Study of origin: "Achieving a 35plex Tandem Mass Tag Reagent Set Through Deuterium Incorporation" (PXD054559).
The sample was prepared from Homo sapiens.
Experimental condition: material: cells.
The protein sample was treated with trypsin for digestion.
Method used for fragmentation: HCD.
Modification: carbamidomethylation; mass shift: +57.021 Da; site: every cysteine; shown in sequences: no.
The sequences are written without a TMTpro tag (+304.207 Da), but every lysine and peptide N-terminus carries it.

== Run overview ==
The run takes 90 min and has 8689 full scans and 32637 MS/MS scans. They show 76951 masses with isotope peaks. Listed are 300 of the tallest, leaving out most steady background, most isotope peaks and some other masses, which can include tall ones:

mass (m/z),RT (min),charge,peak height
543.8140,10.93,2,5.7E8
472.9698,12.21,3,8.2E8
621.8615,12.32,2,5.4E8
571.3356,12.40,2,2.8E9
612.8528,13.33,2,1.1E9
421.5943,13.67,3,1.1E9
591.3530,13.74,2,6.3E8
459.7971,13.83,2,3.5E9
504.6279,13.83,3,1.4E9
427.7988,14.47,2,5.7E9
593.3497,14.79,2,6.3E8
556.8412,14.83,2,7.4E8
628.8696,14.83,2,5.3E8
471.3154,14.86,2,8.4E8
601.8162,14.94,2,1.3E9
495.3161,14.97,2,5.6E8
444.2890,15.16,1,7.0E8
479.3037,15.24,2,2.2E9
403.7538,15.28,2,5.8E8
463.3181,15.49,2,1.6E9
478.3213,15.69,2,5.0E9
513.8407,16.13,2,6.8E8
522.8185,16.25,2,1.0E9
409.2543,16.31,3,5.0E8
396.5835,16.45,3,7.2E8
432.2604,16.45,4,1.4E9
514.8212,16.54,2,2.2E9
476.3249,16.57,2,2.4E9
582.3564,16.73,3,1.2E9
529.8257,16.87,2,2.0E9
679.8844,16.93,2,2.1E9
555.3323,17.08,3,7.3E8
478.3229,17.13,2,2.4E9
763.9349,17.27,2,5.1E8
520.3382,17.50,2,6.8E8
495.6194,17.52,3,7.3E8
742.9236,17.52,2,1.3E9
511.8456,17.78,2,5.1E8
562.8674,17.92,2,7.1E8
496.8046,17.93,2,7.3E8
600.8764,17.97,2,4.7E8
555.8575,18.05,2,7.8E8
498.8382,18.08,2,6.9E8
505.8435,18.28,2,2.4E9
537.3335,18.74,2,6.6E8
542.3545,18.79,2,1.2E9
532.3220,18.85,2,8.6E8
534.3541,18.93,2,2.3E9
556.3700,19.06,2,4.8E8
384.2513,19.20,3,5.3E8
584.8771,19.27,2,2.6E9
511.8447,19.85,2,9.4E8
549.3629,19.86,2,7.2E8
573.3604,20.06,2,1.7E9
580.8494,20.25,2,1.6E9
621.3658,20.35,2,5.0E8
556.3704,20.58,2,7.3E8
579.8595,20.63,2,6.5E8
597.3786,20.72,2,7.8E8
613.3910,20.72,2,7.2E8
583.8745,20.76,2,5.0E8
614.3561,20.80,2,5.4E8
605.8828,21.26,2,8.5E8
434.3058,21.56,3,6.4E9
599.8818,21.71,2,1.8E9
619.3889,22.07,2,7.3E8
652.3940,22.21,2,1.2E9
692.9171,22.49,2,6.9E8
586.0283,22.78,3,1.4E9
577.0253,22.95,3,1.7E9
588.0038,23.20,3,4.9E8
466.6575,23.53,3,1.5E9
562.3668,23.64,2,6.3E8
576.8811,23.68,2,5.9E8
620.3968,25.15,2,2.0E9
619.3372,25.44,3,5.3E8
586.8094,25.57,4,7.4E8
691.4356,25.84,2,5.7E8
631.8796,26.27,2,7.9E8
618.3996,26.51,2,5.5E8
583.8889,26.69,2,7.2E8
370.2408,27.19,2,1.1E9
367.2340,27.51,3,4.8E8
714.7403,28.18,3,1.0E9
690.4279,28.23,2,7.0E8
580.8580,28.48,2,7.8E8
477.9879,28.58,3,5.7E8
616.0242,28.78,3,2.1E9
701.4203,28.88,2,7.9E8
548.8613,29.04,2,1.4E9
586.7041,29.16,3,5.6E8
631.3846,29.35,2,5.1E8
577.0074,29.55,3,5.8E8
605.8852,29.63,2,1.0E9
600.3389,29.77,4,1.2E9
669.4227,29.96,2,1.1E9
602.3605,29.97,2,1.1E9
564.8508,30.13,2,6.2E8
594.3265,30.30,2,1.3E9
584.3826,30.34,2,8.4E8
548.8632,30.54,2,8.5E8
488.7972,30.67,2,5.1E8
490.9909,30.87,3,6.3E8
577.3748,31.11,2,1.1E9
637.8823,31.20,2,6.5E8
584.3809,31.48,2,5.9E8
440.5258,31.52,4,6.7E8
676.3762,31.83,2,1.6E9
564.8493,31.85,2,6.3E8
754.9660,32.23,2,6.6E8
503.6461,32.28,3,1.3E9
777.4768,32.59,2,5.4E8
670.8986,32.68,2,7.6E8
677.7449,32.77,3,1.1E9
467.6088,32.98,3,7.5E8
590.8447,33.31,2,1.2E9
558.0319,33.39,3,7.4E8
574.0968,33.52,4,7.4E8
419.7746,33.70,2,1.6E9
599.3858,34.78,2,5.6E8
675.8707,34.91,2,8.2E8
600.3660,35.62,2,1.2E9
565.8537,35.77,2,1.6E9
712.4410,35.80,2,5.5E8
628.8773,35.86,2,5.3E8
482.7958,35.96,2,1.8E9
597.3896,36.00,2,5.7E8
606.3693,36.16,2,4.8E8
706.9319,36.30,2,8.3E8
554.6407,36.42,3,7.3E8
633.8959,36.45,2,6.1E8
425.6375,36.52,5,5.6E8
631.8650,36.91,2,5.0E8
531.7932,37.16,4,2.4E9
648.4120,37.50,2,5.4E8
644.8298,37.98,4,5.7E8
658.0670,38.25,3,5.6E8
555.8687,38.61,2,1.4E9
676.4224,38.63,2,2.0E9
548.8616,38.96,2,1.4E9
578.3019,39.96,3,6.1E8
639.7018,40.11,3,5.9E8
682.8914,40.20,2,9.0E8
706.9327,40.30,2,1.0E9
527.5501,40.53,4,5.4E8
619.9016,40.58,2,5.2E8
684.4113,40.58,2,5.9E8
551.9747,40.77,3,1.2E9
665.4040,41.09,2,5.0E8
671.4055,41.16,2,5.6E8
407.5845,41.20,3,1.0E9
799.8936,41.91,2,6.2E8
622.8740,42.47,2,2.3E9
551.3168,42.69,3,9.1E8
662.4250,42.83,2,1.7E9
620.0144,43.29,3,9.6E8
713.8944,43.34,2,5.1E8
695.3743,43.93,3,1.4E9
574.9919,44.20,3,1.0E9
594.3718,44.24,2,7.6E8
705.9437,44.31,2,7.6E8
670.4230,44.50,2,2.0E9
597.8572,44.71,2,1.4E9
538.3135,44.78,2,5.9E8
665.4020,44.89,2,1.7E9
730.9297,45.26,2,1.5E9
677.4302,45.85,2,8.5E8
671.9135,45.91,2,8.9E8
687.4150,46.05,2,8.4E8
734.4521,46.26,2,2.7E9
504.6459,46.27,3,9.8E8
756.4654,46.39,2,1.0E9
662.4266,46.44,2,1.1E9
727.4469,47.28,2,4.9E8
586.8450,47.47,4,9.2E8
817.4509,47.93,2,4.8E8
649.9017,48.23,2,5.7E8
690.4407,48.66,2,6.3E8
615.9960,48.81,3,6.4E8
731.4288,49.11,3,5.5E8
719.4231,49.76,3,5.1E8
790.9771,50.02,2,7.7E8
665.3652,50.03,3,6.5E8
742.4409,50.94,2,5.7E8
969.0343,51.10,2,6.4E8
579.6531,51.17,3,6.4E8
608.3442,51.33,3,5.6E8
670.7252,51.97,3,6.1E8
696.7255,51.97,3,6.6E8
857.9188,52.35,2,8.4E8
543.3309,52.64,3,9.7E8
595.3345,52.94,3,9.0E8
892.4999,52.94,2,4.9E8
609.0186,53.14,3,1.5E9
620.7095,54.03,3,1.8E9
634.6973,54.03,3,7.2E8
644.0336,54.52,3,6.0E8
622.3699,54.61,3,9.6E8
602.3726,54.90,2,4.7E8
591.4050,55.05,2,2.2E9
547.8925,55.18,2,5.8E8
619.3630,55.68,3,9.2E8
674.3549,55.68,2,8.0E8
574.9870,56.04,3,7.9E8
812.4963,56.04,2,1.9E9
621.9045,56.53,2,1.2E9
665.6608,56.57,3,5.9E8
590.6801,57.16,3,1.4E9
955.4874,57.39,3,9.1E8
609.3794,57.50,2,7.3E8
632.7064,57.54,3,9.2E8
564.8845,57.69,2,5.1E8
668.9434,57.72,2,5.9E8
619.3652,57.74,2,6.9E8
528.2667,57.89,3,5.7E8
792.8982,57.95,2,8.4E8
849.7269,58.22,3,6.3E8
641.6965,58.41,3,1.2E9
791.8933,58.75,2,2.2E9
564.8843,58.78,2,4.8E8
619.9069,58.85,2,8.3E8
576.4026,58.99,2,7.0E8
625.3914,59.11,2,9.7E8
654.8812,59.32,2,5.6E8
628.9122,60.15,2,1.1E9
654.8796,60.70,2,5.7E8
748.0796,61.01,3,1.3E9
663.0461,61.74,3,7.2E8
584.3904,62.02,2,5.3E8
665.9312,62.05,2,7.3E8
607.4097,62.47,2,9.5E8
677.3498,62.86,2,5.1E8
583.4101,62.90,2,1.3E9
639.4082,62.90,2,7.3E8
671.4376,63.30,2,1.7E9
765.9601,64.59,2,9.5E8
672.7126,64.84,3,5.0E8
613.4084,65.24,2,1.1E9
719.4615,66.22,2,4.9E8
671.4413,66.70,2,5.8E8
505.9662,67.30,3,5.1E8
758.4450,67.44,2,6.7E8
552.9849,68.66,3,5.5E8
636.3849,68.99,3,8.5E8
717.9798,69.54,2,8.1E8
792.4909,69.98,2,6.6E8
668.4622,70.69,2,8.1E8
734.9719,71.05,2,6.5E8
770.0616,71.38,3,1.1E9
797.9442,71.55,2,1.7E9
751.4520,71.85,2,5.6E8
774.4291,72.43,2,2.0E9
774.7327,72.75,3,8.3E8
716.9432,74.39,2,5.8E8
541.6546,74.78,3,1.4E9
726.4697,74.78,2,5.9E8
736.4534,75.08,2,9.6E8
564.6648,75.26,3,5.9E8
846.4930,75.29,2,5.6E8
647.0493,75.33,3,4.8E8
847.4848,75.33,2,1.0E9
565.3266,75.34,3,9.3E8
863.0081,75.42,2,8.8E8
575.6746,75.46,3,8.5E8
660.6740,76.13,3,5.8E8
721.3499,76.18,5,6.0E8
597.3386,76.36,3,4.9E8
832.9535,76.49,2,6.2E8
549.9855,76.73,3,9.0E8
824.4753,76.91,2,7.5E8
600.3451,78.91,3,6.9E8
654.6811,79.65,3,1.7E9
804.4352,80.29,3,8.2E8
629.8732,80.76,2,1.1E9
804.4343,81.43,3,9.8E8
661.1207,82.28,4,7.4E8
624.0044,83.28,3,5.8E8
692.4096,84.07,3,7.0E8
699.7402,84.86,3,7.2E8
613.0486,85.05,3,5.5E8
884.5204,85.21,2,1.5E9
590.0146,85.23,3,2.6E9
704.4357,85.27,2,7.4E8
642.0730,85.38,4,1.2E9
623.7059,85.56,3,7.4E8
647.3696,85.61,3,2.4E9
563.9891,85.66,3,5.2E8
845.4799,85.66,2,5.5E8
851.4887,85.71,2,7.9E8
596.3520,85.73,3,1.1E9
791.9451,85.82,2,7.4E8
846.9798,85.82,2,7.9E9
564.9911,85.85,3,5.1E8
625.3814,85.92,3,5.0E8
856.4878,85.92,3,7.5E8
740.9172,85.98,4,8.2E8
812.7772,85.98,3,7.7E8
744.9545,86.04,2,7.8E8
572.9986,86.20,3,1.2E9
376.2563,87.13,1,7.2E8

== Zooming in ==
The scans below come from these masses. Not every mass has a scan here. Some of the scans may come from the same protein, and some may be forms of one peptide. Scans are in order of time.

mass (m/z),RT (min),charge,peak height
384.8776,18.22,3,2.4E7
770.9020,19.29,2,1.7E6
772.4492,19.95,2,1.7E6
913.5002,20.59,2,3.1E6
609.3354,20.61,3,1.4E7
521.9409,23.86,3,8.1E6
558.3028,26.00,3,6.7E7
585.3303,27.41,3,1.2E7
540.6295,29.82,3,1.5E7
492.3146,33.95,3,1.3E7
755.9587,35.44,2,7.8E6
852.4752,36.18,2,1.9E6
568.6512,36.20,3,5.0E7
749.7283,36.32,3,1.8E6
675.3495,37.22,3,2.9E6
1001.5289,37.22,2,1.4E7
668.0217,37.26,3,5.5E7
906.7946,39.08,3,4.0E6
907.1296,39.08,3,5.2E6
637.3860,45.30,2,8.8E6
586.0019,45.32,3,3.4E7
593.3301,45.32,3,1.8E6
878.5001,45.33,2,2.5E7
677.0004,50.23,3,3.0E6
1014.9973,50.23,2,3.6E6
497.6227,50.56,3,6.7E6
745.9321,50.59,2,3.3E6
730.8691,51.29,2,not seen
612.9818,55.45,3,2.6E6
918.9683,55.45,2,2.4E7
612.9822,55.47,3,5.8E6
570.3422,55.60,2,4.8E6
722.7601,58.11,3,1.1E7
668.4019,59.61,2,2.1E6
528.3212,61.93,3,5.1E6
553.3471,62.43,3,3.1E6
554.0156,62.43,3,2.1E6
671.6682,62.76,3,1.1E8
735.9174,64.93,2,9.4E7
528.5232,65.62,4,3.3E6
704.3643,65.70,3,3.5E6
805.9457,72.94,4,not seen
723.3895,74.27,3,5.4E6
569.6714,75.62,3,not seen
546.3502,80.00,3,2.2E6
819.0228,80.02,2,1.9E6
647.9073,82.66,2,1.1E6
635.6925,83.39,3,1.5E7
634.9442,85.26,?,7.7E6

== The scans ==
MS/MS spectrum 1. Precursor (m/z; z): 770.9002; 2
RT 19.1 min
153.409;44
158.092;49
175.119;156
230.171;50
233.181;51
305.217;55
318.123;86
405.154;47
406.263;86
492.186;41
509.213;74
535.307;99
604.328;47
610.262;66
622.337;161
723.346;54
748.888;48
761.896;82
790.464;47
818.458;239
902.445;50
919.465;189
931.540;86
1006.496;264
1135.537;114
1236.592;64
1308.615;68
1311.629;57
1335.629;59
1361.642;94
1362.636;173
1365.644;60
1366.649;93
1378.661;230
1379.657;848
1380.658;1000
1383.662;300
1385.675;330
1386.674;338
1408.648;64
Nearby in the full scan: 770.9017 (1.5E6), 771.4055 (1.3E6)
Peptide: TESPVLTSSCR 0.99
Source protein: Protein unc-45 homolog A (UNC45A, Q9H3U1)
Assignments: 158.092 = y1-17, 175.119 = y1, 305.217 = whole tag, 318.123 = y2-17, 405.154 = y3-17, 406.263 = b1, 492.186 = y4-17, 509.213 = y4, 535.307 = b2, 604.328 = b3-18, 610.262 = y5, 622.337 = b3, 723.346 = y6, 761.896 = prec-18^2, 790.464 = a5, 818.458 = b5, 902.445 = y8-17, 919.465 = y8, 931.540 = b6, 1006.496 = y9, 1135.537 = y10

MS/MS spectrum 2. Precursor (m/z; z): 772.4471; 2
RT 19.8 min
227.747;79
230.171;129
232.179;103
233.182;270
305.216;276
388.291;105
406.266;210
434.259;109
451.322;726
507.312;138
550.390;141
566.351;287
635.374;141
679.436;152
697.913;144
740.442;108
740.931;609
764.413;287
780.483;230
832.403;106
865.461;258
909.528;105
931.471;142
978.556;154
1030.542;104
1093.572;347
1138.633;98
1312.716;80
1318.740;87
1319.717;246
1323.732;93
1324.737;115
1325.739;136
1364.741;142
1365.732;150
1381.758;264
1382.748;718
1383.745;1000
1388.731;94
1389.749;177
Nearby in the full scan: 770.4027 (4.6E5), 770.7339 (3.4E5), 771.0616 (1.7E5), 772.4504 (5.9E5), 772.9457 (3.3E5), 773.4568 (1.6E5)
Peptide: TTQETIDK 0.99
Source protein: Adipogenesis regulatory factor (ADIRF, Q15847)
Assignments: 305.216 = whole tag, 406.266 = b1, 451.322 = y1, 507.312 = b2, 566.351 = y2, 635.374 = b3, 679.436 = y3, 764.413 = b4, 780.483 = y4, 865.461 = b5, 909.528 = y5, 978.556 = b6, 1093.572 = b7, 1138.633 = y7

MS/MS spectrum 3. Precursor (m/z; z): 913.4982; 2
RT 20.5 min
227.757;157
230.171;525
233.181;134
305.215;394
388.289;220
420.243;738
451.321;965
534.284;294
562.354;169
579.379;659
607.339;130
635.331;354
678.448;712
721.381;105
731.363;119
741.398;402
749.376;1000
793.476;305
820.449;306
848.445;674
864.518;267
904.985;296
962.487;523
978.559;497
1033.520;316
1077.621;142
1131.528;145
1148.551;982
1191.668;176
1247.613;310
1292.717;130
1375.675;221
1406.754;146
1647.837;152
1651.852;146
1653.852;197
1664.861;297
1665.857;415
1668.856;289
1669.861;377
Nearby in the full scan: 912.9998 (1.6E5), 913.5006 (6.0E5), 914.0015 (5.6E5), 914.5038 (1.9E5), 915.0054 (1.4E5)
Peptide: DNTNVNADVQK 0.99
Source protein: E3 ubiquitin-protein ligase MIB1 (MIB1, Q86YT6)
Assignments: 305.215 = whole tag, 420.243 = b1, 451.321 = y1, 534.284 = b2, 562.354 = y2-17, 579.379 = y2, 607.339 = a3, 635.331 = b3, 678.448 = y3, 721.381 = a4, 731.363 = b4-18, 749.376 = b4, 793.476 = y4, 820.449 = a5, 848.445 = b5, 864.518 = y5, 904.985 = prec-17^2, 962.487 = b6, 978.559 = y6, 1033.520 = b7, 1077.621 = y7, 1131.528 = b8-17, 1148.551 = b8, 1191.668 = y8, 1247.613 = b9, 1292.717 = y9, 1375.675 = b10, 1406.754 = y10

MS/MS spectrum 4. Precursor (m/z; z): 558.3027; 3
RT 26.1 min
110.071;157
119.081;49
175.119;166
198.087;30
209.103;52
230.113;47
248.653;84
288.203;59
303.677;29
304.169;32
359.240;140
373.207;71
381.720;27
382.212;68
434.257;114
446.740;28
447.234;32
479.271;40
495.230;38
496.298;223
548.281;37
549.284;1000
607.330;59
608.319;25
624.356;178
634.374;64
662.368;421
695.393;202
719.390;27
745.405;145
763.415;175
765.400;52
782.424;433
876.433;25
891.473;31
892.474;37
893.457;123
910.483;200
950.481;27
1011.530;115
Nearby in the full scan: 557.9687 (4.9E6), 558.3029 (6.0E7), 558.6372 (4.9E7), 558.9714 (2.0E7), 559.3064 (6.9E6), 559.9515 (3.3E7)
Peptide: EDITQSAQHALR 0.99
Source protein: Interleukin enhancer-binding factor 3 (ILF3, Q12906)
Assignments: 110.071 = imm. H, 175.119 = y1, 209.103 = int. HA, 230.113 = int. TQ, 248.653 = y4^2, 288.203 = y2, 304.169 = y5-17^2, 359.240 = y3, 434.257 = b1, 446.740 = y8-18^2, 447.234 = y8-17^2, 479.271 = y4-17, 496.298 = y4, 549.284 = b2, 607.330 = y5-17, 624.356 = y5, 634.374 = a3, 662.368 = b3, 695.393 = y6, 745.405 = b4-18, 763.415 = b4, 765.400 = y7-17, 782.424 = y7, 891.473 = b5, 892.474 = y8-18, 893.457 = y8-17, 910.483 = y8, 1011.530 = y9

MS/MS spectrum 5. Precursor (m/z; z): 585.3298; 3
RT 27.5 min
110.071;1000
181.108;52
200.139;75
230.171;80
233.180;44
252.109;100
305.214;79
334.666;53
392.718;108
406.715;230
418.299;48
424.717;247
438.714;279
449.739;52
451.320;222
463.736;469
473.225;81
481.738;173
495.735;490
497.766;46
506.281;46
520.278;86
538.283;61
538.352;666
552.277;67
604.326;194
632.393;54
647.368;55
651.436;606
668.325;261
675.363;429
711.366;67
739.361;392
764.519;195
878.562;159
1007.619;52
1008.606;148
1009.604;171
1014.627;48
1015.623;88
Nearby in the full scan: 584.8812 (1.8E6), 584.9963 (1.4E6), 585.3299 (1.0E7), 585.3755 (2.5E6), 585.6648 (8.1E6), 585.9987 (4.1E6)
Peptide: SM(+15.99)EAHNILSK 0.99
Source protein: RNA polymerase II subunit A C-terminal domain phosphatase SSU72 (SSU72, Q9NP77)
Assignments: 110.071 = imm. H, 252.109 = int. HN, 305.214 = whole tag, 438.714 = b5^2, 451.320 = y1, 495.735 = b6^2, 538.352 = y2, 552.277 = b7^2, 604.326 = b3-64, 651.436 = y3, 668.325 = b3, 675.363 = b4-64, 711.366 = a4, 739.361 = b4, 764.519 = y4, 878.562 = y5, 1015.623 = y6

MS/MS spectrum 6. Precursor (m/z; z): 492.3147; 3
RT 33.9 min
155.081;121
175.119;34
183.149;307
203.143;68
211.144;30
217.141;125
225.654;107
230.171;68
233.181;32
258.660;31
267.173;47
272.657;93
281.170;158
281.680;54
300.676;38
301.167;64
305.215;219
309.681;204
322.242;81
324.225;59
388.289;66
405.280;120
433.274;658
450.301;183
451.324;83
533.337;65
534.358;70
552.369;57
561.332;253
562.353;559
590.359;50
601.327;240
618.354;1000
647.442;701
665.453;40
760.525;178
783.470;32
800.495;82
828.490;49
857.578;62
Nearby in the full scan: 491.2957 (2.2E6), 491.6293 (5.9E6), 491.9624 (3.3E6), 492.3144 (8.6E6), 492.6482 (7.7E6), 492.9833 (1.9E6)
Peptide: QQGPILT(-18.01)K 0.70
Source protein: a variant or close relative of Interleukin enhancer-binding factor 3 (ILF3, Q12906), if the peptide is right
Assignments: 155.081 = int. GP, 183.149 = int. PI-28, 211.144 = int. PI, 305.215 = whole tag, 324.225 = y3^2, 405.280 = a1, 433.274 = b1, 451.324 = y1, 533.337 = a2, 534.358 = y2, 561.332 = b2, 590.359 = a3, 601.327 = b3-17, 618.354 = b3, 647.442 = y3, 760.525 = y4, 800.495 = a5, 828.490 = b5, 857.578 = y5

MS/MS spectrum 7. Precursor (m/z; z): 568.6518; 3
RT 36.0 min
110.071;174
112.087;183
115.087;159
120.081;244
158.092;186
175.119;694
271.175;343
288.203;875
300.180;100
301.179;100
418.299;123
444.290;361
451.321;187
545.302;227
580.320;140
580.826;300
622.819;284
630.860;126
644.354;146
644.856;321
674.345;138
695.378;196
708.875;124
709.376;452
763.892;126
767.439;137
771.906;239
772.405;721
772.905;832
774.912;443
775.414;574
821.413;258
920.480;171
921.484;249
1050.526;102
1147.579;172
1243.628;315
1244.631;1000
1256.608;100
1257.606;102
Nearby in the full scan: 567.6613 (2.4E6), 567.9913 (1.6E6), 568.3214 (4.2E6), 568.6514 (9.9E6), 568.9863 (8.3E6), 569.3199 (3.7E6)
Peptide: RPPEVFEQEIR 0.99
Source protein: (E3-independent) E2 ubiquitin-conjugating enzyme (UBE2O, Q9C0C9)
Assignments: 112.087 = imm. R-17, 120.081 = imm. F, 158.092 = y1-17, 175.119 = y1, 271.175 = y2-17, 288.203 = y2, 545.302 = y4, 580.320 = b7^2, 644.354 = b8^2, 674.345 = y5, 708.875 = b9^2, 767.439 = b4-17, 821.413 = y6, 920.480 = y7, 1243.628 = y10

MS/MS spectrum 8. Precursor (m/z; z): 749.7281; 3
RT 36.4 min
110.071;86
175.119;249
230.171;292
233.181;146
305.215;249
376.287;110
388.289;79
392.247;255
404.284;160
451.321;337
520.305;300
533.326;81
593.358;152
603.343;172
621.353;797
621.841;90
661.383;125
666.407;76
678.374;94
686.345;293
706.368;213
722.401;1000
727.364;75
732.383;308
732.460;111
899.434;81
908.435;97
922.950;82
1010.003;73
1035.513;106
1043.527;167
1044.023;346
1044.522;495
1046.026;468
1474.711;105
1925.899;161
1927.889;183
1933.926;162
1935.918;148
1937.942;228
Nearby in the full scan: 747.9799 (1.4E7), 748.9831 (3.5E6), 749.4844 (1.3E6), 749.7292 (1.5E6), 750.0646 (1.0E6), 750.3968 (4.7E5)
Peptide: VEQLGAEGNVEESQK with a sodium ion in place of a proton (+21.982 Da) (unlocalised) 0.40
Source protein: Putative RNA-binding protein Luc7-like 2 (LUC7L2, Q9Y383), if the peptide is right
Assignments: 305.215 = whole tag, 376.287 = a1, 404.284 = b1, 451.321 = y1, 533.326 = b2, 661.383 = b3, 666.407 = y3

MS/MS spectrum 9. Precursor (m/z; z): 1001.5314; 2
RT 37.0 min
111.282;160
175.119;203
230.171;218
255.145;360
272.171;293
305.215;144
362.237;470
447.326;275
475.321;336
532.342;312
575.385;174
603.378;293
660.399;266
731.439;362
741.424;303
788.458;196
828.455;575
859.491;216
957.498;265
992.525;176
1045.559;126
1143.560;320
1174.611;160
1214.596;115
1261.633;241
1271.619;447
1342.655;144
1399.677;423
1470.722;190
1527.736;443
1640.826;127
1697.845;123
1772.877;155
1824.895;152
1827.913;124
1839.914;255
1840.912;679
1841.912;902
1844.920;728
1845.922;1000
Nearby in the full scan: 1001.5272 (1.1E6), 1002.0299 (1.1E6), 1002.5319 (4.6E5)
Peptide: GLGAGAGAGEESPATSLPR 0.99
Source protein: Membrane-associated progesterone receptor component 2 (PGRMC2, O15173)
Assignments: 175.119 = y1, 255.145 = y2-17, 272.171 = y2, 305.215 = whole tag, 362.237 = b1, 447.326 = a2, 475.321 = b2, 532.342 = b3, 575.385 = a4, 603.378 = b4, 660.399 = b5, 731.439 = b6, 741.424 = y7, 788.458 = b7, 828.455 = y8, 859.491 = b8, 957.498 = y9, 992.525 = prec-18^2, 1045.559 = b10, 1143.560 = y11, 1174.611 = b11, 1214.596 = y12, 1261.633 = b12, 1271.619 = y13, 1342.655 = y14, 1399.677 = y15, 1470.722 = y16, 1527.736 = y17, 1640.826 = y18

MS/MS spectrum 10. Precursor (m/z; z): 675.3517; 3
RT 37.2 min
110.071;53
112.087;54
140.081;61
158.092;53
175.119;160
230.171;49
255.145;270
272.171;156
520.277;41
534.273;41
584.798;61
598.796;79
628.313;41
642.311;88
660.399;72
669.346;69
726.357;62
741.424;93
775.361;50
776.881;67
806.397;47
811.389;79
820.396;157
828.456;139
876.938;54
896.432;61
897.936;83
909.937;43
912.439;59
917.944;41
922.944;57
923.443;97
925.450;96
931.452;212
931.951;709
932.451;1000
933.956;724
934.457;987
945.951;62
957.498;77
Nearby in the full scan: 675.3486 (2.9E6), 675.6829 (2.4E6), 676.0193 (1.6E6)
Peptide: GLGAGAGAGEESPATSLPR, carrying a sodium ion in place of a proton (+21.982 Da) at an undetermined site 0.40
Source protein: Membrane-associated progesterone receptor component 2 (PGRMC2, O15173), if the peptide is right
Assignments: 112.087 = imm. R-17, 158.092 = y1-17, 175.119 = y1, 255.145 = y2-17, 272.171 = y2, 660.399 = b5, 669.346 = prec-18^3, 741.424 = y7, 775.361 = y17^2, 828.456 = y8, 957.498 = y9

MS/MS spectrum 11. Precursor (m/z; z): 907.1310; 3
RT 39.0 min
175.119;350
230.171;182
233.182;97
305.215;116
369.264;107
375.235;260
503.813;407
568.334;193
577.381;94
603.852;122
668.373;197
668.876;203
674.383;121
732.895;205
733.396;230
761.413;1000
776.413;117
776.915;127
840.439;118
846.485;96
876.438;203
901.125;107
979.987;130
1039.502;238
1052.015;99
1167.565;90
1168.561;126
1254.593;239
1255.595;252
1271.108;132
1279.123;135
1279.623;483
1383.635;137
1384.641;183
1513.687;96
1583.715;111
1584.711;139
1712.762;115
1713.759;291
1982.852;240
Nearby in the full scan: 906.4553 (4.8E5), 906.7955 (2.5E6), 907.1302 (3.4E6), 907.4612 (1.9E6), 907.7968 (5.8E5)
Peptide: KGPDEAEESQYDSGIESLR picked at isotope +1 0.90
Source protein: NF-kappa-B inhibitor epsilon (NFKBIE, O00221)
Assignments: 175.119 = y1, 305.215 = whole tag, 369.264 = b1^2, 375.235 = y3, 503.813 = b4^2, 568.334 = b5^2, 603.852 = b6^2, 668.373 = b7^2, 668.876 = b7^2 iso1, 674.383 = y6, 732.895 = b8^2, 733.396 = b8^2 iso1, 761.413 = y7, 776.413 = b9^2, 776.915 = b9^2 iso1, 840.439 = b10^2, 876.438 = y8, 901.125 = prec-17^3, 1039.502 = y9, 1167.565 = y10, 1168.561 = y10 iso1, 1254.593 = y11, 1255.595 = y11 iso1, 1383.635 = y12, 1384.641 = y12 iso1, 1583.715 = y14, 1584.711 = y14 iso1, 1712.762 = y15, 1713.759 = y15 iso1

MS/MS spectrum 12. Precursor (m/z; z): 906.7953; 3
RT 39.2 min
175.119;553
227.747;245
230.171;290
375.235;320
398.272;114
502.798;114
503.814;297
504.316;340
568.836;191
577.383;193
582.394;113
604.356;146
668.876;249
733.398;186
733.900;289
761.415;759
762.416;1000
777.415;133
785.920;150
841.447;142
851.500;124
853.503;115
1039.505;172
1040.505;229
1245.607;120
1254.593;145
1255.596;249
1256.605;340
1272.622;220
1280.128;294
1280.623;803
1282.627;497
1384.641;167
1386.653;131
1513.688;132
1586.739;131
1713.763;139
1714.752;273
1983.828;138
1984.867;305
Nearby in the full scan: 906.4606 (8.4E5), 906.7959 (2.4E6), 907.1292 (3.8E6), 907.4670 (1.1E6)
Peptide: KGPDEAEESQYDSGIESLR 0.90
Source protein: NF-kappa-B inhibitor epsilon (NFKBIE, O00221)
Assignments: 175.119 = y1, 375.235 = y3, 503.814 = b4^2, 504.316 = b4^2 iso1, 761.415 = y7, 1039.505 = y9, 1254.593 = y11, 1272.622 = b18^2

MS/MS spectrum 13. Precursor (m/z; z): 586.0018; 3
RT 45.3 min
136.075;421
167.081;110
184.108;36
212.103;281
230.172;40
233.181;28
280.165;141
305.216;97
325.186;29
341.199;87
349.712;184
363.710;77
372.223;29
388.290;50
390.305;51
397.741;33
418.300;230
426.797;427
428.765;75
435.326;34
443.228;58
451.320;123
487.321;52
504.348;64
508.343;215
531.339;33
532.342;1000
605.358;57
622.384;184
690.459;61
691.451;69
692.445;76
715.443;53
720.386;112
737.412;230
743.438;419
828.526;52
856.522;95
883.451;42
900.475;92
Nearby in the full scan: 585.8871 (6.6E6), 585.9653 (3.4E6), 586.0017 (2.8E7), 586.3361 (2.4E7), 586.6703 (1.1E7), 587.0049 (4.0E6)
Peptide: LNPNLYDNGK 0.99
Source protein: (E3-independent) E2 ubiquitin-conjugating enzyme (UBE2O, Q9C0C9)
Assignments: 136.075 = imm. Y, 184.108 = int. NP-28, 212.103 = int. NP, 305.216 = whole tag, 325.186 = int. PNL, 390.305 = a1, 418.300 = b1, 451.320 = y1, 504.348 = a2, 508.343 = y2, 532.342 = b2, 605.358 = y3-17, 622.384 = y3, 715.443 = a4, 720.386 = y4-17, 737.412 = y4, 743.438 = b4, 828.526 = a5, 856.522 = b5, 883.451 = y5-17, 900.475 = y5

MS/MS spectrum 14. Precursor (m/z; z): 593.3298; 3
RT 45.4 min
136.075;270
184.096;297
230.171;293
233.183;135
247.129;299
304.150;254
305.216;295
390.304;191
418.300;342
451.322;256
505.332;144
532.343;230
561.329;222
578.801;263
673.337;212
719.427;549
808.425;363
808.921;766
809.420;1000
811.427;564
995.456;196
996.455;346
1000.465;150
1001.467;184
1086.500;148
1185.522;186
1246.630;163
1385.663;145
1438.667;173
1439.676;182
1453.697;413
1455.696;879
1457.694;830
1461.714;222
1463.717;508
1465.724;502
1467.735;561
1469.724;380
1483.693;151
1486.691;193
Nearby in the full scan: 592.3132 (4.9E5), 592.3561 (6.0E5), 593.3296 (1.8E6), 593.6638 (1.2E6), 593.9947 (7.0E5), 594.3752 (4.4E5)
Peptide: no confident match

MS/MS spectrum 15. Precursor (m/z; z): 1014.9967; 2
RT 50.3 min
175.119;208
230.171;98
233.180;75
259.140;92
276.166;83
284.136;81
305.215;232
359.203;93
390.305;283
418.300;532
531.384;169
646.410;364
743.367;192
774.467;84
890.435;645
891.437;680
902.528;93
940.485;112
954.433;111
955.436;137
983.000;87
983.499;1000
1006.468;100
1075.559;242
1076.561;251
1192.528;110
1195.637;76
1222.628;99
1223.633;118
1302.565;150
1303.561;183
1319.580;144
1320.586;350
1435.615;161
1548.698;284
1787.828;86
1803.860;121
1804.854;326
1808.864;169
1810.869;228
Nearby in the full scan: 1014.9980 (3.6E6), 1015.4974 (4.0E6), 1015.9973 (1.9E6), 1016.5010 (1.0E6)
Peptide: ILDQGEDFPASEM(+15.99)TR 0.99
Source protein: Endoplasmic reticulum resident protein 29 (ERP29, P30040)
Assignments: 175.119 = y1, 259.140 = y2-17, 276.166 = y2, 305.215 = whole tag, 359.203 = y3-64, 390.305 = a1, 418.300 = b1, 531.384 = b2, 646.410 = b3, 743.367 = y7-64, 774.467 = b4, 890.435 = y8-64, 891.437 = y8-64 iso1, 954.433 = y8, 983.000 = prec-64^2, 1075.559 = b7, 1076.561 = b7 iso1, 1222.628 = b8, 1223.633 = b8 iso1, 1319.580 = y12-64

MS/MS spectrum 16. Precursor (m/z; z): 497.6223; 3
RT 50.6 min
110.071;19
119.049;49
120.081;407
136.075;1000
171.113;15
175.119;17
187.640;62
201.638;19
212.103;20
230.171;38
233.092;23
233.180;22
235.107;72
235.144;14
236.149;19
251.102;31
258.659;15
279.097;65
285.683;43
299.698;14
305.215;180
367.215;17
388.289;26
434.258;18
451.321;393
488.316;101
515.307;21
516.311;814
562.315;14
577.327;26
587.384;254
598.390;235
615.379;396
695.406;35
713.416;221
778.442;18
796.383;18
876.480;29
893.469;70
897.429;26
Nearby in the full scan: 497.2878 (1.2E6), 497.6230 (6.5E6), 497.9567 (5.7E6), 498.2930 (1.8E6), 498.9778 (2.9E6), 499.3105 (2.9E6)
Peptide: PNVYDFK 0.98
Source protein: RNA polymerase II subunit A C-terminal domain phosphatase SSU72 (SSU72, Q9NP77)
Assignments: 120.081 = imm. F, 136.075 = imm. Y, 251.102 = int. YD-28, 279.097 = int. YD, 299.698 = y2^2, 305.215 = whole tag, 451.321 = y1, 488.316 = a2, 516.311 = b2, 587.384 = a3, 598.390 = y2, 615.379 = b3, 695.406 = y3-18, 713.416 = y3, 778.442 = b4, 876.480 = y4, 893.469 = b5

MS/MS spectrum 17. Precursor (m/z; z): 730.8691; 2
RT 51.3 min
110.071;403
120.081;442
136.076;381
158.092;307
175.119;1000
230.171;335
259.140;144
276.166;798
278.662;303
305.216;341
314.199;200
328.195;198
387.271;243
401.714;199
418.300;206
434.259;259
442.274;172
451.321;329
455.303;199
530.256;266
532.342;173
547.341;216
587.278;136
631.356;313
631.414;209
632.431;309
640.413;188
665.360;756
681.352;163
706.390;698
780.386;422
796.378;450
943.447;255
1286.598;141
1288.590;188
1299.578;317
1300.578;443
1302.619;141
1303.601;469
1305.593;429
Peptide: FNDDFIETR 0.99
Source protein: Sorting nexin-7 (SNX7, Q9UNH6)
Assignments: 120.081 = imm. F, 158.092 = y1-17, 175.119 = y1, 259.140 = y2-17, 276.166 = y2, 305.216 = whole tag, 665.360 = y5, 681.352 = b3, 780.386 = y6, 796.378 = b4, 943.447 = b5

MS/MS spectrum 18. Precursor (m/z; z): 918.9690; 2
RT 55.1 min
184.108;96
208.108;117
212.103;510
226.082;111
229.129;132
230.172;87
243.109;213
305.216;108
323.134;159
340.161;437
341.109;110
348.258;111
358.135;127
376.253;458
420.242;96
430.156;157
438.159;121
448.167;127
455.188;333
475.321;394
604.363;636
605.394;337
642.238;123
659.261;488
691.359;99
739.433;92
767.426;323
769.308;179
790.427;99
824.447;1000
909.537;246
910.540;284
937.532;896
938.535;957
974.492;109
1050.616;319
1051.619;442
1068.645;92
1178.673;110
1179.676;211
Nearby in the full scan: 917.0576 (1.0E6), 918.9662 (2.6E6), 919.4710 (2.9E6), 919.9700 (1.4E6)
Peptide: AVEYGLIQPNQDGE 0.99
Source protein: Protein unc-45 homolog A (UNC45A, Q9H3U1)
Assignments: 184.108 = int. PN-28, 212.103 = int. PN, 243.109 = int. NQ, 305.216 = whole tag, 340.161 = int. QPN, 348.258 = a1, 358.135 = int. NQD, 376.253 = b1, 430.156 = y4-18, 448.167 = y4, 455.188 = int. PNQD, 475.321 = b2, 604.363 = b3, 642.238 = y6-17, 659.261 = y6, 739.433 = a4, 767.426 = b4, 769.308 = y7-18, 824.447 = b5, 909.537 = a6, 910.540 = a6 iso1, 937.532 = b6, 938.535 = b6 iso1, 1050.616 = b7, 1178.673 = b8

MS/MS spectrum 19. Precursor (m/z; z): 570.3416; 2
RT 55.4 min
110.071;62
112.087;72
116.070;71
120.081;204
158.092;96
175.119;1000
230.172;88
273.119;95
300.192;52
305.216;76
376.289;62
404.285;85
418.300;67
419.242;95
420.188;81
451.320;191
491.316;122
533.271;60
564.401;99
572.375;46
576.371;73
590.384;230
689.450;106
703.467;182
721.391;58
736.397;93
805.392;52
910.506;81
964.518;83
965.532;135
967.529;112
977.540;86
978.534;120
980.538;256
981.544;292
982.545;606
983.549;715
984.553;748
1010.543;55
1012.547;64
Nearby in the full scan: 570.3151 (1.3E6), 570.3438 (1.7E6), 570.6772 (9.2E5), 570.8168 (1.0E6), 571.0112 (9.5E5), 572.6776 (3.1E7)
Peptide: VSVLFDR 0.98
Source protein: Huntingtin (HTT, P42858)
Assignments: 112.087 = imm. R-17, 120.081 = imm. F, 158.092 = y1-17, 175.119 = y1, 273.119 = y2-17, 300.192 = int. SVL, 305.216 = whole tag, 376.289 = a1, 404.285 = b1, 420.188 = y3-17, 491.316 = b2, 533.271 = y4-17, 572.375 = b3-18, 590.384 = b3, 703.467 = b4, 736.397 = y6

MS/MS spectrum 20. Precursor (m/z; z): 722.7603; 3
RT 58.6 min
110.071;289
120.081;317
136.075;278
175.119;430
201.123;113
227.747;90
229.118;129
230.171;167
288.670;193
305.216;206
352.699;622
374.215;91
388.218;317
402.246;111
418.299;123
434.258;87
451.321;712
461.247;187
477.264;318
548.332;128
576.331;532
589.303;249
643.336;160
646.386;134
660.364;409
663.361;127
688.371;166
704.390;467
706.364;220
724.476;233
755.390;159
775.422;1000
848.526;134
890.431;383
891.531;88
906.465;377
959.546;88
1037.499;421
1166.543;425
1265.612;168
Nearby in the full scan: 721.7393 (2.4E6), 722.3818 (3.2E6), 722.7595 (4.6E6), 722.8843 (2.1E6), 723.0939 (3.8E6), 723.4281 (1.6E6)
Peptide: no confident match

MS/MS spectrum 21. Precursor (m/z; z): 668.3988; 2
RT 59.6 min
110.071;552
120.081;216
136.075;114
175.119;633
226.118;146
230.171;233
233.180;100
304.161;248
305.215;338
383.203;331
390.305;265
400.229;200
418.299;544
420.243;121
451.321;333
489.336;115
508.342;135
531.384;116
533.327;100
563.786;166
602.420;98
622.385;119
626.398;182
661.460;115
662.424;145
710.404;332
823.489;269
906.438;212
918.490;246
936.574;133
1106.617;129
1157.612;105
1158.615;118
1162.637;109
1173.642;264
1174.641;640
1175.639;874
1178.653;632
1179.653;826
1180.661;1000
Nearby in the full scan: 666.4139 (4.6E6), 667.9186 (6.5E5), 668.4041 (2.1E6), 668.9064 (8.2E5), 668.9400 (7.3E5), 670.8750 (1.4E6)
Peptide: IYEILPQR 0.99
Source protein: CXXC-type zinc finger protein 1 (CXXC1, Q9P0U4)
Assignments: 136.075 = imm. Y, 175.119 = y1, 305.215 = whole tag, 383.203 = y3-17, 390.305 = a1, 400.229 = y3, 418.299 = b1, 626.398 = y5, 710.404 = b3, 823.489 = b4, 936.574 = b5

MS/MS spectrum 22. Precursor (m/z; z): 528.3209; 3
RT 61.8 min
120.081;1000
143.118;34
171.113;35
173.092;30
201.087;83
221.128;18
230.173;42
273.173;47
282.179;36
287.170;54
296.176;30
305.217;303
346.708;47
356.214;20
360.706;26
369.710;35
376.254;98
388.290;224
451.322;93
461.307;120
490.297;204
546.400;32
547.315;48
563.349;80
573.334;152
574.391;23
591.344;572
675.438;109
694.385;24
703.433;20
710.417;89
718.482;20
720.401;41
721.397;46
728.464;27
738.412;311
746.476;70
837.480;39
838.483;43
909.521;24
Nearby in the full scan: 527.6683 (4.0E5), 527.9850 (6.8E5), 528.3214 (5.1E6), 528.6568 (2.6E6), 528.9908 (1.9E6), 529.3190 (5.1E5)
Peptide: ANTFVAE(-18.01)LK 0.80
Source protein: Malate dehydrogenase, mitochondrial (MDH2, P40926), if the peptide is right
Assignments: 120.081 = imm. F, 143.118 = int. VA-28, 171.113 = int. VA, 305.217 = whole tag, 376.254 = b1, 451.322 = y1, 490.297 = b2, 563.349 = a3, 573.334 = b3-18, 591.344 = b3, 675.438 = y3, 710.417 = a4, 720.401 = b4-18, 728.464 = y4-18, 738.412 = b4, 746.476 = y4, 837.480 = b5

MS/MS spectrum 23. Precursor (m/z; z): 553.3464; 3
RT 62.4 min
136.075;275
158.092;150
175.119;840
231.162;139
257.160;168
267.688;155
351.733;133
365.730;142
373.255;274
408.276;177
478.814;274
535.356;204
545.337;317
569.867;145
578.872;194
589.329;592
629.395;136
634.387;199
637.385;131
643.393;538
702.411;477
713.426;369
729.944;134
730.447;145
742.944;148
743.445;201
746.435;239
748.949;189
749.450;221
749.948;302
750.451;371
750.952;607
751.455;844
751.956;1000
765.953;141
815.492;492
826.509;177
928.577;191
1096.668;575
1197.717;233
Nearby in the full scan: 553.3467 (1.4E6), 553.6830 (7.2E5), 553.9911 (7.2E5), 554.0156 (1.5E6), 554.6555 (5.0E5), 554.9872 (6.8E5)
Peptide: RTPAILISEVVR 0.99
Source protein: Huntingtin (HTT, P42858)
Assignments: 158.092 = y1-17, 175.119 = y1, 231.162 = b1^2, 257.160 = y2-17, 365.730 = b4^2, 373.255 = y3, 478.814 = b6^2, 535.356 = b7^2, 545.337 = b2-17, 569.867 = b8-18^2, 578.872 = b8^2, 589.329 = y5, 634.387 = b9-18^2, 643.393 = b9^2, 702.411 = y6, 713.426 = b4-17, 730.447 = b4, 815.492 = y7, 826.509 = b5-17, 928.577 = y8, 1096.668 = y10, 1197.717 = y11

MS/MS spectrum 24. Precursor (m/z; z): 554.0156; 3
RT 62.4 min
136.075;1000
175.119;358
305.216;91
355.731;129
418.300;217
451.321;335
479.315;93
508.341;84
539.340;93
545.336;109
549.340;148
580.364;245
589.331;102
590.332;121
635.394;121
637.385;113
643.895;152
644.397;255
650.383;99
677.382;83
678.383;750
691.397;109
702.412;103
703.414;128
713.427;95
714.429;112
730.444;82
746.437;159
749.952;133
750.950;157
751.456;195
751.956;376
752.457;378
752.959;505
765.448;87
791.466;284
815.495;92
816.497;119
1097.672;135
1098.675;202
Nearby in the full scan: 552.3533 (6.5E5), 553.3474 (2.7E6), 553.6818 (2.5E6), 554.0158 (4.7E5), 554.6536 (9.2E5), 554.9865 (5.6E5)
Peptide: RTPAILISEVVR picked at isotope +2 0.85
Source protein: Huntingtin (HTT, P42858)
Assignments: 175.119 = y1, 305.216 = whole tag, 545.336 = b2-17, 589.331 = y5, 590.332 = y5 iso1, 702.412 = y6, 703.414 = y6 iso1, 713.427 = b4-17, 714.429 = b4-17 iso1, 730.444 = b4, 815.495 = y7, 816.497 = y7 iso1

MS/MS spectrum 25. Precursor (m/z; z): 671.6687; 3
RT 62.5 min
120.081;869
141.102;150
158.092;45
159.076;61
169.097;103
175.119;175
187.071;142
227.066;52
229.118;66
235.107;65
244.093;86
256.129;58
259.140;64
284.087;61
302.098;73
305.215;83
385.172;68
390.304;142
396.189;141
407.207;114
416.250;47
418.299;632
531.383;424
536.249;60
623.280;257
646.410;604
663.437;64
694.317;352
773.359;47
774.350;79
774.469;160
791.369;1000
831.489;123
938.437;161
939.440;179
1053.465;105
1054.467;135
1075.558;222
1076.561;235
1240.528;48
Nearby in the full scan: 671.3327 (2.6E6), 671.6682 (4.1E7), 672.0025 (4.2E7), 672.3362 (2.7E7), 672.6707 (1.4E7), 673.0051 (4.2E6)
Against scan 15, the neutral mass is about 15.99 Da lighter. The peaks in common include that scan's b1, b2, b3, b4, b7 and y1. Moved by the same mass: scan 15's y8 to 938.437.
Peptide: ILDQGEDFPASEMTR 0.99
Source protein: Endoplasmic reticulum resident protein 29 (ERP29, P30040)
Assignments: 120.081 = imm. F, 141.102 = int. PA-28, 158.092 = y1-17, 159.076 = int. AS, 169.097 = int. PA, 175.119 = y1, 187.071 = int. GE, 229.118 = int. LD, 244.093 = int. DQ, 256.129 = int. PAS, 259.140 = y2-17, 284.087 = int. GED-18, 302.098 = int. GED, 305.215 = whole tag, 385.172 = int. PASE, 390.304 = a1, 396.189 = y7^2, 407.207 = y3, 418.299 = b1, 531.383 = b2, 536.249 = y4, 623.280 = y5, 646.410 = b3, 694.317 = y6, 773.359 = y7-18, 774.350 = y7-17, 774.469 = b4, 791.369 = y7, 831.489 = b5, 938.437 = y8, 939.440 = y8 iso1, 1053.465 = y9, 1054.467 = y9 iso1, 1075.558 = b7, 1076.561 = b7 iso1

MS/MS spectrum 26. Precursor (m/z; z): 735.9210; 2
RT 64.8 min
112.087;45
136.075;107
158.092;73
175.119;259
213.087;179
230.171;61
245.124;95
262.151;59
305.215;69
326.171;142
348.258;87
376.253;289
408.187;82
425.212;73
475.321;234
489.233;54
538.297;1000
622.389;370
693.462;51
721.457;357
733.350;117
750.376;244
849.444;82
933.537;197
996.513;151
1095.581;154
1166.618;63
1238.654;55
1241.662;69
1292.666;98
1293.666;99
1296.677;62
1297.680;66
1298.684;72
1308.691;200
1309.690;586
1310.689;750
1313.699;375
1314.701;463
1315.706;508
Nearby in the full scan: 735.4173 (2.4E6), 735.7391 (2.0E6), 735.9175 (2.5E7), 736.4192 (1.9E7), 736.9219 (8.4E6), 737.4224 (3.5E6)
Peptide: AVFVPDIYSR 0.99
Source protein: E3 UFM1-protein ligase 1 (UFL1, O94874)
Assignments: 112.087 = imm. R-17, 136.075 = imm. Y, 158.092 = y1-17, 175.119 = y1, 213.087 = int. PD, 245.124 = y2-17, 262.151 = y2, 305.215 = whole tag, 326.171 = int. PDI, 348.258 = a1, 376.253 = b1, 408.187 = y3-17, 425.212 = y3, 475.321 = b2, 489.233 = int. PDIY, 538.297 = y4, 622.389 = b3, 693.462 = a4, 721.457 = b4, 733.350 = y6-17, 750.376 = y6, 849.444 = y7, 933.537 = b6, 996.513 = y8, 1095.581 = y9

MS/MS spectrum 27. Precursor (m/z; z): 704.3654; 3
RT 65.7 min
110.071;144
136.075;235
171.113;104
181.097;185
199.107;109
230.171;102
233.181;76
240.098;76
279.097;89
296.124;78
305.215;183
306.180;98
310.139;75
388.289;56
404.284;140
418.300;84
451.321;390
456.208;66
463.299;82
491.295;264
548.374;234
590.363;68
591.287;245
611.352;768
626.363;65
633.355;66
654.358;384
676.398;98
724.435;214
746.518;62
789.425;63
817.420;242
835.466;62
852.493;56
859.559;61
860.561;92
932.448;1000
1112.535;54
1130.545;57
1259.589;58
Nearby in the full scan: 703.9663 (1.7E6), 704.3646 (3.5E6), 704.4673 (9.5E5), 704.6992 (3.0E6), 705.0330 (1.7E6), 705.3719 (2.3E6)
Peptide: WYYDPTEQICK 0.99
Source protein: Kunitz-type protease inhibitor 1 (SPINT1, O43278)
Assignments: 136.075 = imm. Y, 171.113 = int. PT-28, 181.097 = int. PT-18, 199.107 = int. PT, 279.097 = int. YD, 305.215 = whole tag, 306.180 = y2^2, 451.321 = y1, 456.208 = int. PTEQ, 463.299 = a1, 491.295 = b1, 611.352 = y2, 626.363 = a2, 654.358 = b2, 724.435 = y3, 789.425 = a3, 817.420 = b3, 835.466 = y4-17, 852.493 = y4, 932.448 = b4, 1112.535 = b6-18, 1130.545 = b6, 1259.589 = b7

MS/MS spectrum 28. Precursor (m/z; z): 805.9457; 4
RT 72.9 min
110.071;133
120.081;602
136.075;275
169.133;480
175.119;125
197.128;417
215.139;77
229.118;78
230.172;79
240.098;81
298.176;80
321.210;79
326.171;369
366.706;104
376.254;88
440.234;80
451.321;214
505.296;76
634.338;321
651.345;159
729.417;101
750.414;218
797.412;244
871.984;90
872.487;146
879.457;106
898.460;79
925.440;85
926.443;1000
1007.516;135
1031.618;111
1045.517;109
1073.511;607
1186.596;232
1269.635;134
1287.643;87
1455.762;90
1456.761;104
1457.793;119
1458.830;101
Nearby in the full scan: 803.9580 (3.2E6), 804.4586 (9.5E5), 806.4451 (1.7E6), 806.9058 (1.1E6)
Peptide: NMTVEQLLTGSPTSPTVEPEKPTR 0.90
Source protein: (E3-independent) E2 ubiquitin-conjugating enzyme (UBE2O, Q9C0C9)
Assignments: 175.119 = y1, 651.345 = b3, 729.417 = y10^2, 750.414 = b4, 871.984 = y13^2, 872.487 = y13^2 iso1, 879.457 = b5, 1007.516 = b6, 1031.618 = y6

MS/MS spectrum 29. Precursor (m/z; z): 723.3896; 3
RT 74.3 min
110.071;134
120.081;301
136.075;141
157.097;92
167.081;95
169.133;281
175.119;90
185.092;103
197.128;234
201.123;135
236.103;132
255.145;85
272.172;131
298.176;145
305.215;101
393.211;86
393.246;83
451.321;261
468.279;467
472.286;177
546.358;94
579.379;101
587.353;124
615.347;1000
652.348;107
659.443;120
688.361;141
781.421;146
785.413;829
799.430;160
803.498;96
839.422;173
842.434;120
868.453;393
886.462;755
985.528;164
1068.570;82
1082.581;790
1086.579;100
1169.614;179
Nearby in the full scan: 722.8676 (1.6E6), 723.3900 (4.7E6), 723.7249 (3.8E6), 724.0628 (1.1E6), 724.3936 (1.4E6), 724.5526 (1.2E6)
Peptide: YFPSSLSPVTPSESLPR 0.99
Source protein: CXXC-type zinc finger protein 1 (CXXC1, Q9P0U4)
Assignments: 120.081 = imm. F, 136.075 = imm. Y, 157.097 = int. PS-28, 167.081 = int. PS-18, 169.133 = int. PV-28, 175.119 = y1, 185.092 = int. PS, 197.128 = int. PV, 201.123 = int. SL, 255.145 = y2-17, 272.172 = y2, 298.176 = int. LSP, 305.215 = whole tag, 393.211 = y7^2, 468.279 = b1, 472.286 = y4, 587.353 = a2, 615.347 = b2, 688.361 = y6, 781.421 = b4-18, 785.413 = y7, 799.430 = b4, 842.434 = y16-17^2, 868.453 = b5-18, 886.462 = b5, 985.528 = y9, 1068.570 = b7-18, 1082.581 = y10, 1086.579 = b7, 1169.614 = y11

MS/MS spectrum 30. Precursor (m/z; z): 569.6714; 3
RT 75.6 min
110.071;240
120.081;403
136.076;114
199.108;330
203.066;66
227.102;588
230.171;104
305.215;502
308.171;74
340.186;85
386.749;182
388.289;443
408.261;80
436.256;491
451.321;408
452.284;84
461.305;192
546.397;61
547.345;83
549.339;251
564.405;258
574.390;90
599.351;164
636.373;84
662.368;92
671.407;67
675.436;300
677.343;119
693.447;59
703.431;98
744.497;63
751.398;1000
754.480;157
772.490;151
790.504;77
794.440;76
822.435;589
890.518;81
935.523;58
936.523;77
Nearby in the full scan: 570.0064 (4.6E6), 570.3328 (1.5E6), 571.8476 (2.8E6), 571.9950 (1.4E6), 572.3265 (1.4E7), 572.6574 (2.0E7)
Peptide: not identified

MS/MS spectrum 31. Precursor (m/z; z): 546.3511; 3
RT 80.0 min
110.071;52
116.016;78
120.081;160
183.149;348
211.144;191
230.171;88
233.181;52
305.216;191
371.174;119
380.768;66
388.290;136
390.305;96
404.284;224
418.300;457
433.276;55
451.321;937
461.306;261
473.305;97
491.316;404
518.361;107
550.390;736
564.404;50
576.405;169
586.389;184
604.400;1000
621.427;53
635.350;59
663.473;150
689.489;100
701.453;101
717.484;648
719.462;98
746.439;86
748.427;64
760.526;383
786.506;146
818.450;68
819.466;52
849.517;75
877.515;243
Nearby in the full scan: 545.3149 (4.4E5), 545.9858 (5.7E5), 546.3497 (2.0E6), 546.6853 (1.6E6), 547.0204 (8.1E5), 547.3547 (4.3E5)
Peptide: VSLICPLVK 0.99
Source protein: E3 SUMO-protein ligase PIAS4 (PIAS4, Q8N2W9)
Assignments: 183.149 = int. PL-28, 211.144 = int. PL, 305.216 = whole tag, 371.174 = int. ICP, 380.768 = y4^2, 404.284 = b1, 451.321 = y1, 473.305 = b2-18, 491.316 = b2, 550.390 = y2, 576.405 = a3, 586.389 = b3-18, 604.400 = b3, 663.473 = y3, 689.489 = a4, 717.484 = b4, 760.526 = y4, 849.517 = a5, 877.515 = b5

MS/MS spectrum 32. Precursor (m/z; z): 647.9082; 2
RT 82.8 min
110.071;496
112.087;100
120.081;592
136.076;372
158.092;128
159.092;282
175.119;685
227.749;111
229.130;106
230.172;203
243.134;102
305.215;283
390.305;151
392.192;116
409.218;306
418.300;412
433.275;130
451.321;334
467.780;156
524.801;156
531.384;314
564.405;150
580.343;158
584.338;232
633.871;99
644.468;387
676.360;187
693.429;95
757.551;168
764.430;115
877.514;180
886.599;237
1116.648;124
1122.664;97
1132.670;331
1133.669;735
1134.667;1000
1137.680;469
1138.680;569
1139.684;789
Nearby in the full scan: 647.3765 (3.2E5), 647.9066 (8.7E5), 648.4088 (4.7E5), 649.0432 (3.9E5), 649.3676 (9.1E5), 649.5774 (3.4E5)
Peptide: LLILEYAR 0.99
Source protein: Nardilysin (NRDC, O43847)
Assignments: 112.087 = imm. R-17, 136.076 = imm. Y, 158.092 = y1-17, 175.119 = y1, 229.130 = y2-17, 305.215 = whole tag, 390.305 = a1, 392.192 = y3-17, 409.218 = y3, 418.300 = b1, 531.384 = b2, 644.468 = b3, 757.551 = b4, 764.430 = y6, 877.514 = y7, 886.599 = b5

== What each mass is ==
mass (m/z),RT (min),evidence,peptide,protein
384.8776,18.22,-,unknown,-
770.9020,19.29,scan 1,TESPVLTSSCR,UNC45A
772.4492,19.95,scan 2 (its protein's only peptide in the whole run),TTQETIDK,ADIRF (rests on one peptide)
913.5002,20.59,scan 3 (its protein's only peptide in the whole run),DNTNVNADVQK,MIB1 (rests on one peptide)
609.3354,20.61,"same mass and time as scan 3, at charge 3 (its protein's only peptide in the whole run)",DNTNVNADVQK,MIB1 (rests on one peptide)
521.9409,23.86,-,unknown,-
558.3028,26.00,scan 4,EDITQSAQHALR,ILF3
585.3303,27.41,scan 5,SM(+15.99)EAHNILSK,SSU72
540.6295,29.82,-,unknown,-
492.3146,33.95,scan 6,QQGPILT(-18.01)K (uncertain),"a variant or close relative of ILF3, if the peptide is right"
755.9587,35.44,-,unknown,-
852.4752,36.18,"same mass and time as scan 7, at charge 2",RPPEVFEQEIR,UBE2O
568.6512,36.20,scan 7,RPPEVFEQEIR,UBE2O
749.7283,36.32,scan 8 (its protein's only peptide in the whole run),VEQLGAEGNVEESQK with a sodium ion in place of a proton (+21.982 Da) (unlocalised) (only a guess),"LUC7L2, if the peptide is right (rests on one peptide)"
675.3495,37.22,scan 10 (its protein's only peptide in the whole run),GLGAGAGAGEESPATSLPR with a sodium ion in place of a proton (+21.982 Da) (unlocalised) (only a guess),"PGRMC2, if the peptide is right (rests on one peptide)"
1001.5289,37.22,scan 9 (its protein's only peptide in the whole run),GLGAGAGAGEESPATSLPR,PGRMC2 (rests on one peptide)
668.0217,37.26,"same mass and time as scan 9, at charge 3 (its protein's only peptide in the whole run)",GLGAGAGAGEESPATSLPR,PGRMC2 (rests on one peptide)
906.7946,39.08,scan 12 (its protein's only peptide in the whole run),KGPDEAEESQYDSGIESLR,NFKBIE (rests on one peptide)
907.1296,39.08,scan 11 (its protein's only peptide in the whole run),KGPDEAEESQYDSGIESLR picked at isotope +1,NFKBIE (rests on one peptide)
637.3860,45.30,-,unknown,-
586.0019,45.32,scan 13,LNPNLYDNGK,UBE2O
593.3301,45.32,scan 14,unknown,-
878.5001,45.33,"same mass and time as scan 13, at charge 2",LNPNLYDNGK,UBE2O
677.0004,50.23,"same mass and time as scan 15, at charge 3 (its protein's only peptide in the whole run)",ILDQGEDFPASEM(+15.99)TR,ERP29 (rests on one peptide)
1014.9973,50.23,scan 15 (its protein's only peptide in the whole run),ILDQGEDFPASEM(+15.99)TR,ERP29 (rests on one peptide)
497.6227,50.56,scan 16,PNVYDFK,SSU72
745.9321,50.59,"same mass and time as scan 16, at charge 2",PNVYDFK,SSU72
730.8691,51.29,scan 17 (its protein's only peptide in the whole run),FNDDFIETR,SNX7 (rests on one peptide)
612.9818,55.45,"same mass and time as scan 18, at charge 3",AVEYGLIQPNQDGE,UNC45A
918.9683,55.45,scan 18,AVEYGLIQPNQDGE,UNC45A
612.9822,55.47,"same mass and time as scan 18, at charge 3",AVEYGLIQPNQDGE,UNC45A
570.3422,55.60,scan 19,VSVLFDR,HTT
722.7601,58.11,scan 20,unknown,-
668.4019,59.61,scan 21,IYEILPQR,CXXC1
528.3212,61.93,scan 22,ANTFVAE(-18.01)LK (uncertain),"MDH2, if the peptide is right"
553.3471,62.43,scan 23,RTPAILISEVVR,HTT
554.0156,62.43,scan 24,RTPAILISEVVR picked at isotope +2,HTT
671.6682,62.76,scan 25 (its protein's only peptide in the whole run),ILDQGEDFPASEMTR,ERP29 (rests on one peptide)
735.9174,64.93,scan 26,AVFVPDIYSR,UFL1
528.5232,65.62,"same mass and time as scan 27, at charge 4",WYYDPTEQICK,SPINT1
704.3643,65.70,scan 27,WYYDPTEQICK,SPINT1
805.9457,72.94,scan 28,NMTVEQLLTGSPTSPTVEPEKPTR,UBE2O
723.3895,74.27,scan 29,YFPSSLSPVTPSESLPR,CXXC1
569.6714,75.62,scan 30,unknown,-
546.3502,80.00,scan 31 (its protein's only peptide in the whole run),VSLICPLVK,PIAS4 (rests on one peptide)
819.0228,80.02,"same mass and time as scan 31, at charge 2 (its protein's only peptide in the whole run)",VSLICPLVK,PIAS4 (rests on one peptide)
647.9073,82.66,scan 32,LLILEYAR,NRDC
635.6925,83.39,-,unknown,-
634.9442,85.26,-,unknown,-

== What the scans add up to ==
- Scans 1 and 18: 2 peptides of Protein unc-45 homolog A (UNC45A, Q9H3U1). These scans cover residues 654-664 and 931-944 of its 944 residues.
- Scans 5 and 16: 2 peptides of RNA polymerase II subunit A C-terminal domain phosphatase SSU72 (SSU72, Q9NP77). These scans cover residues 19-28 and 52-58 of its 194 residues.
- Scans 7, 13 and 28: 3 peptides of (E3-independent) E2 ubiquitin-conjugating enzyme (UBE2O, Q9C0C9). These scans cover residues 826-849, 1029-1038 and 1118-1128 of its 1292 residues.
- Scans 19, 23 and 24: 2 peptides of Huntingtin (HTT, P42858). These scans cover residues 2691-2702 and 2958-2964 of its 3142 residues.
- Scans 21 and 29: 2 peptides of CXXC-type zinc finger protein 1 (CXXC1, Q9P0U4). These scans cover residues 218-234 and 404-411 of its 656 residues.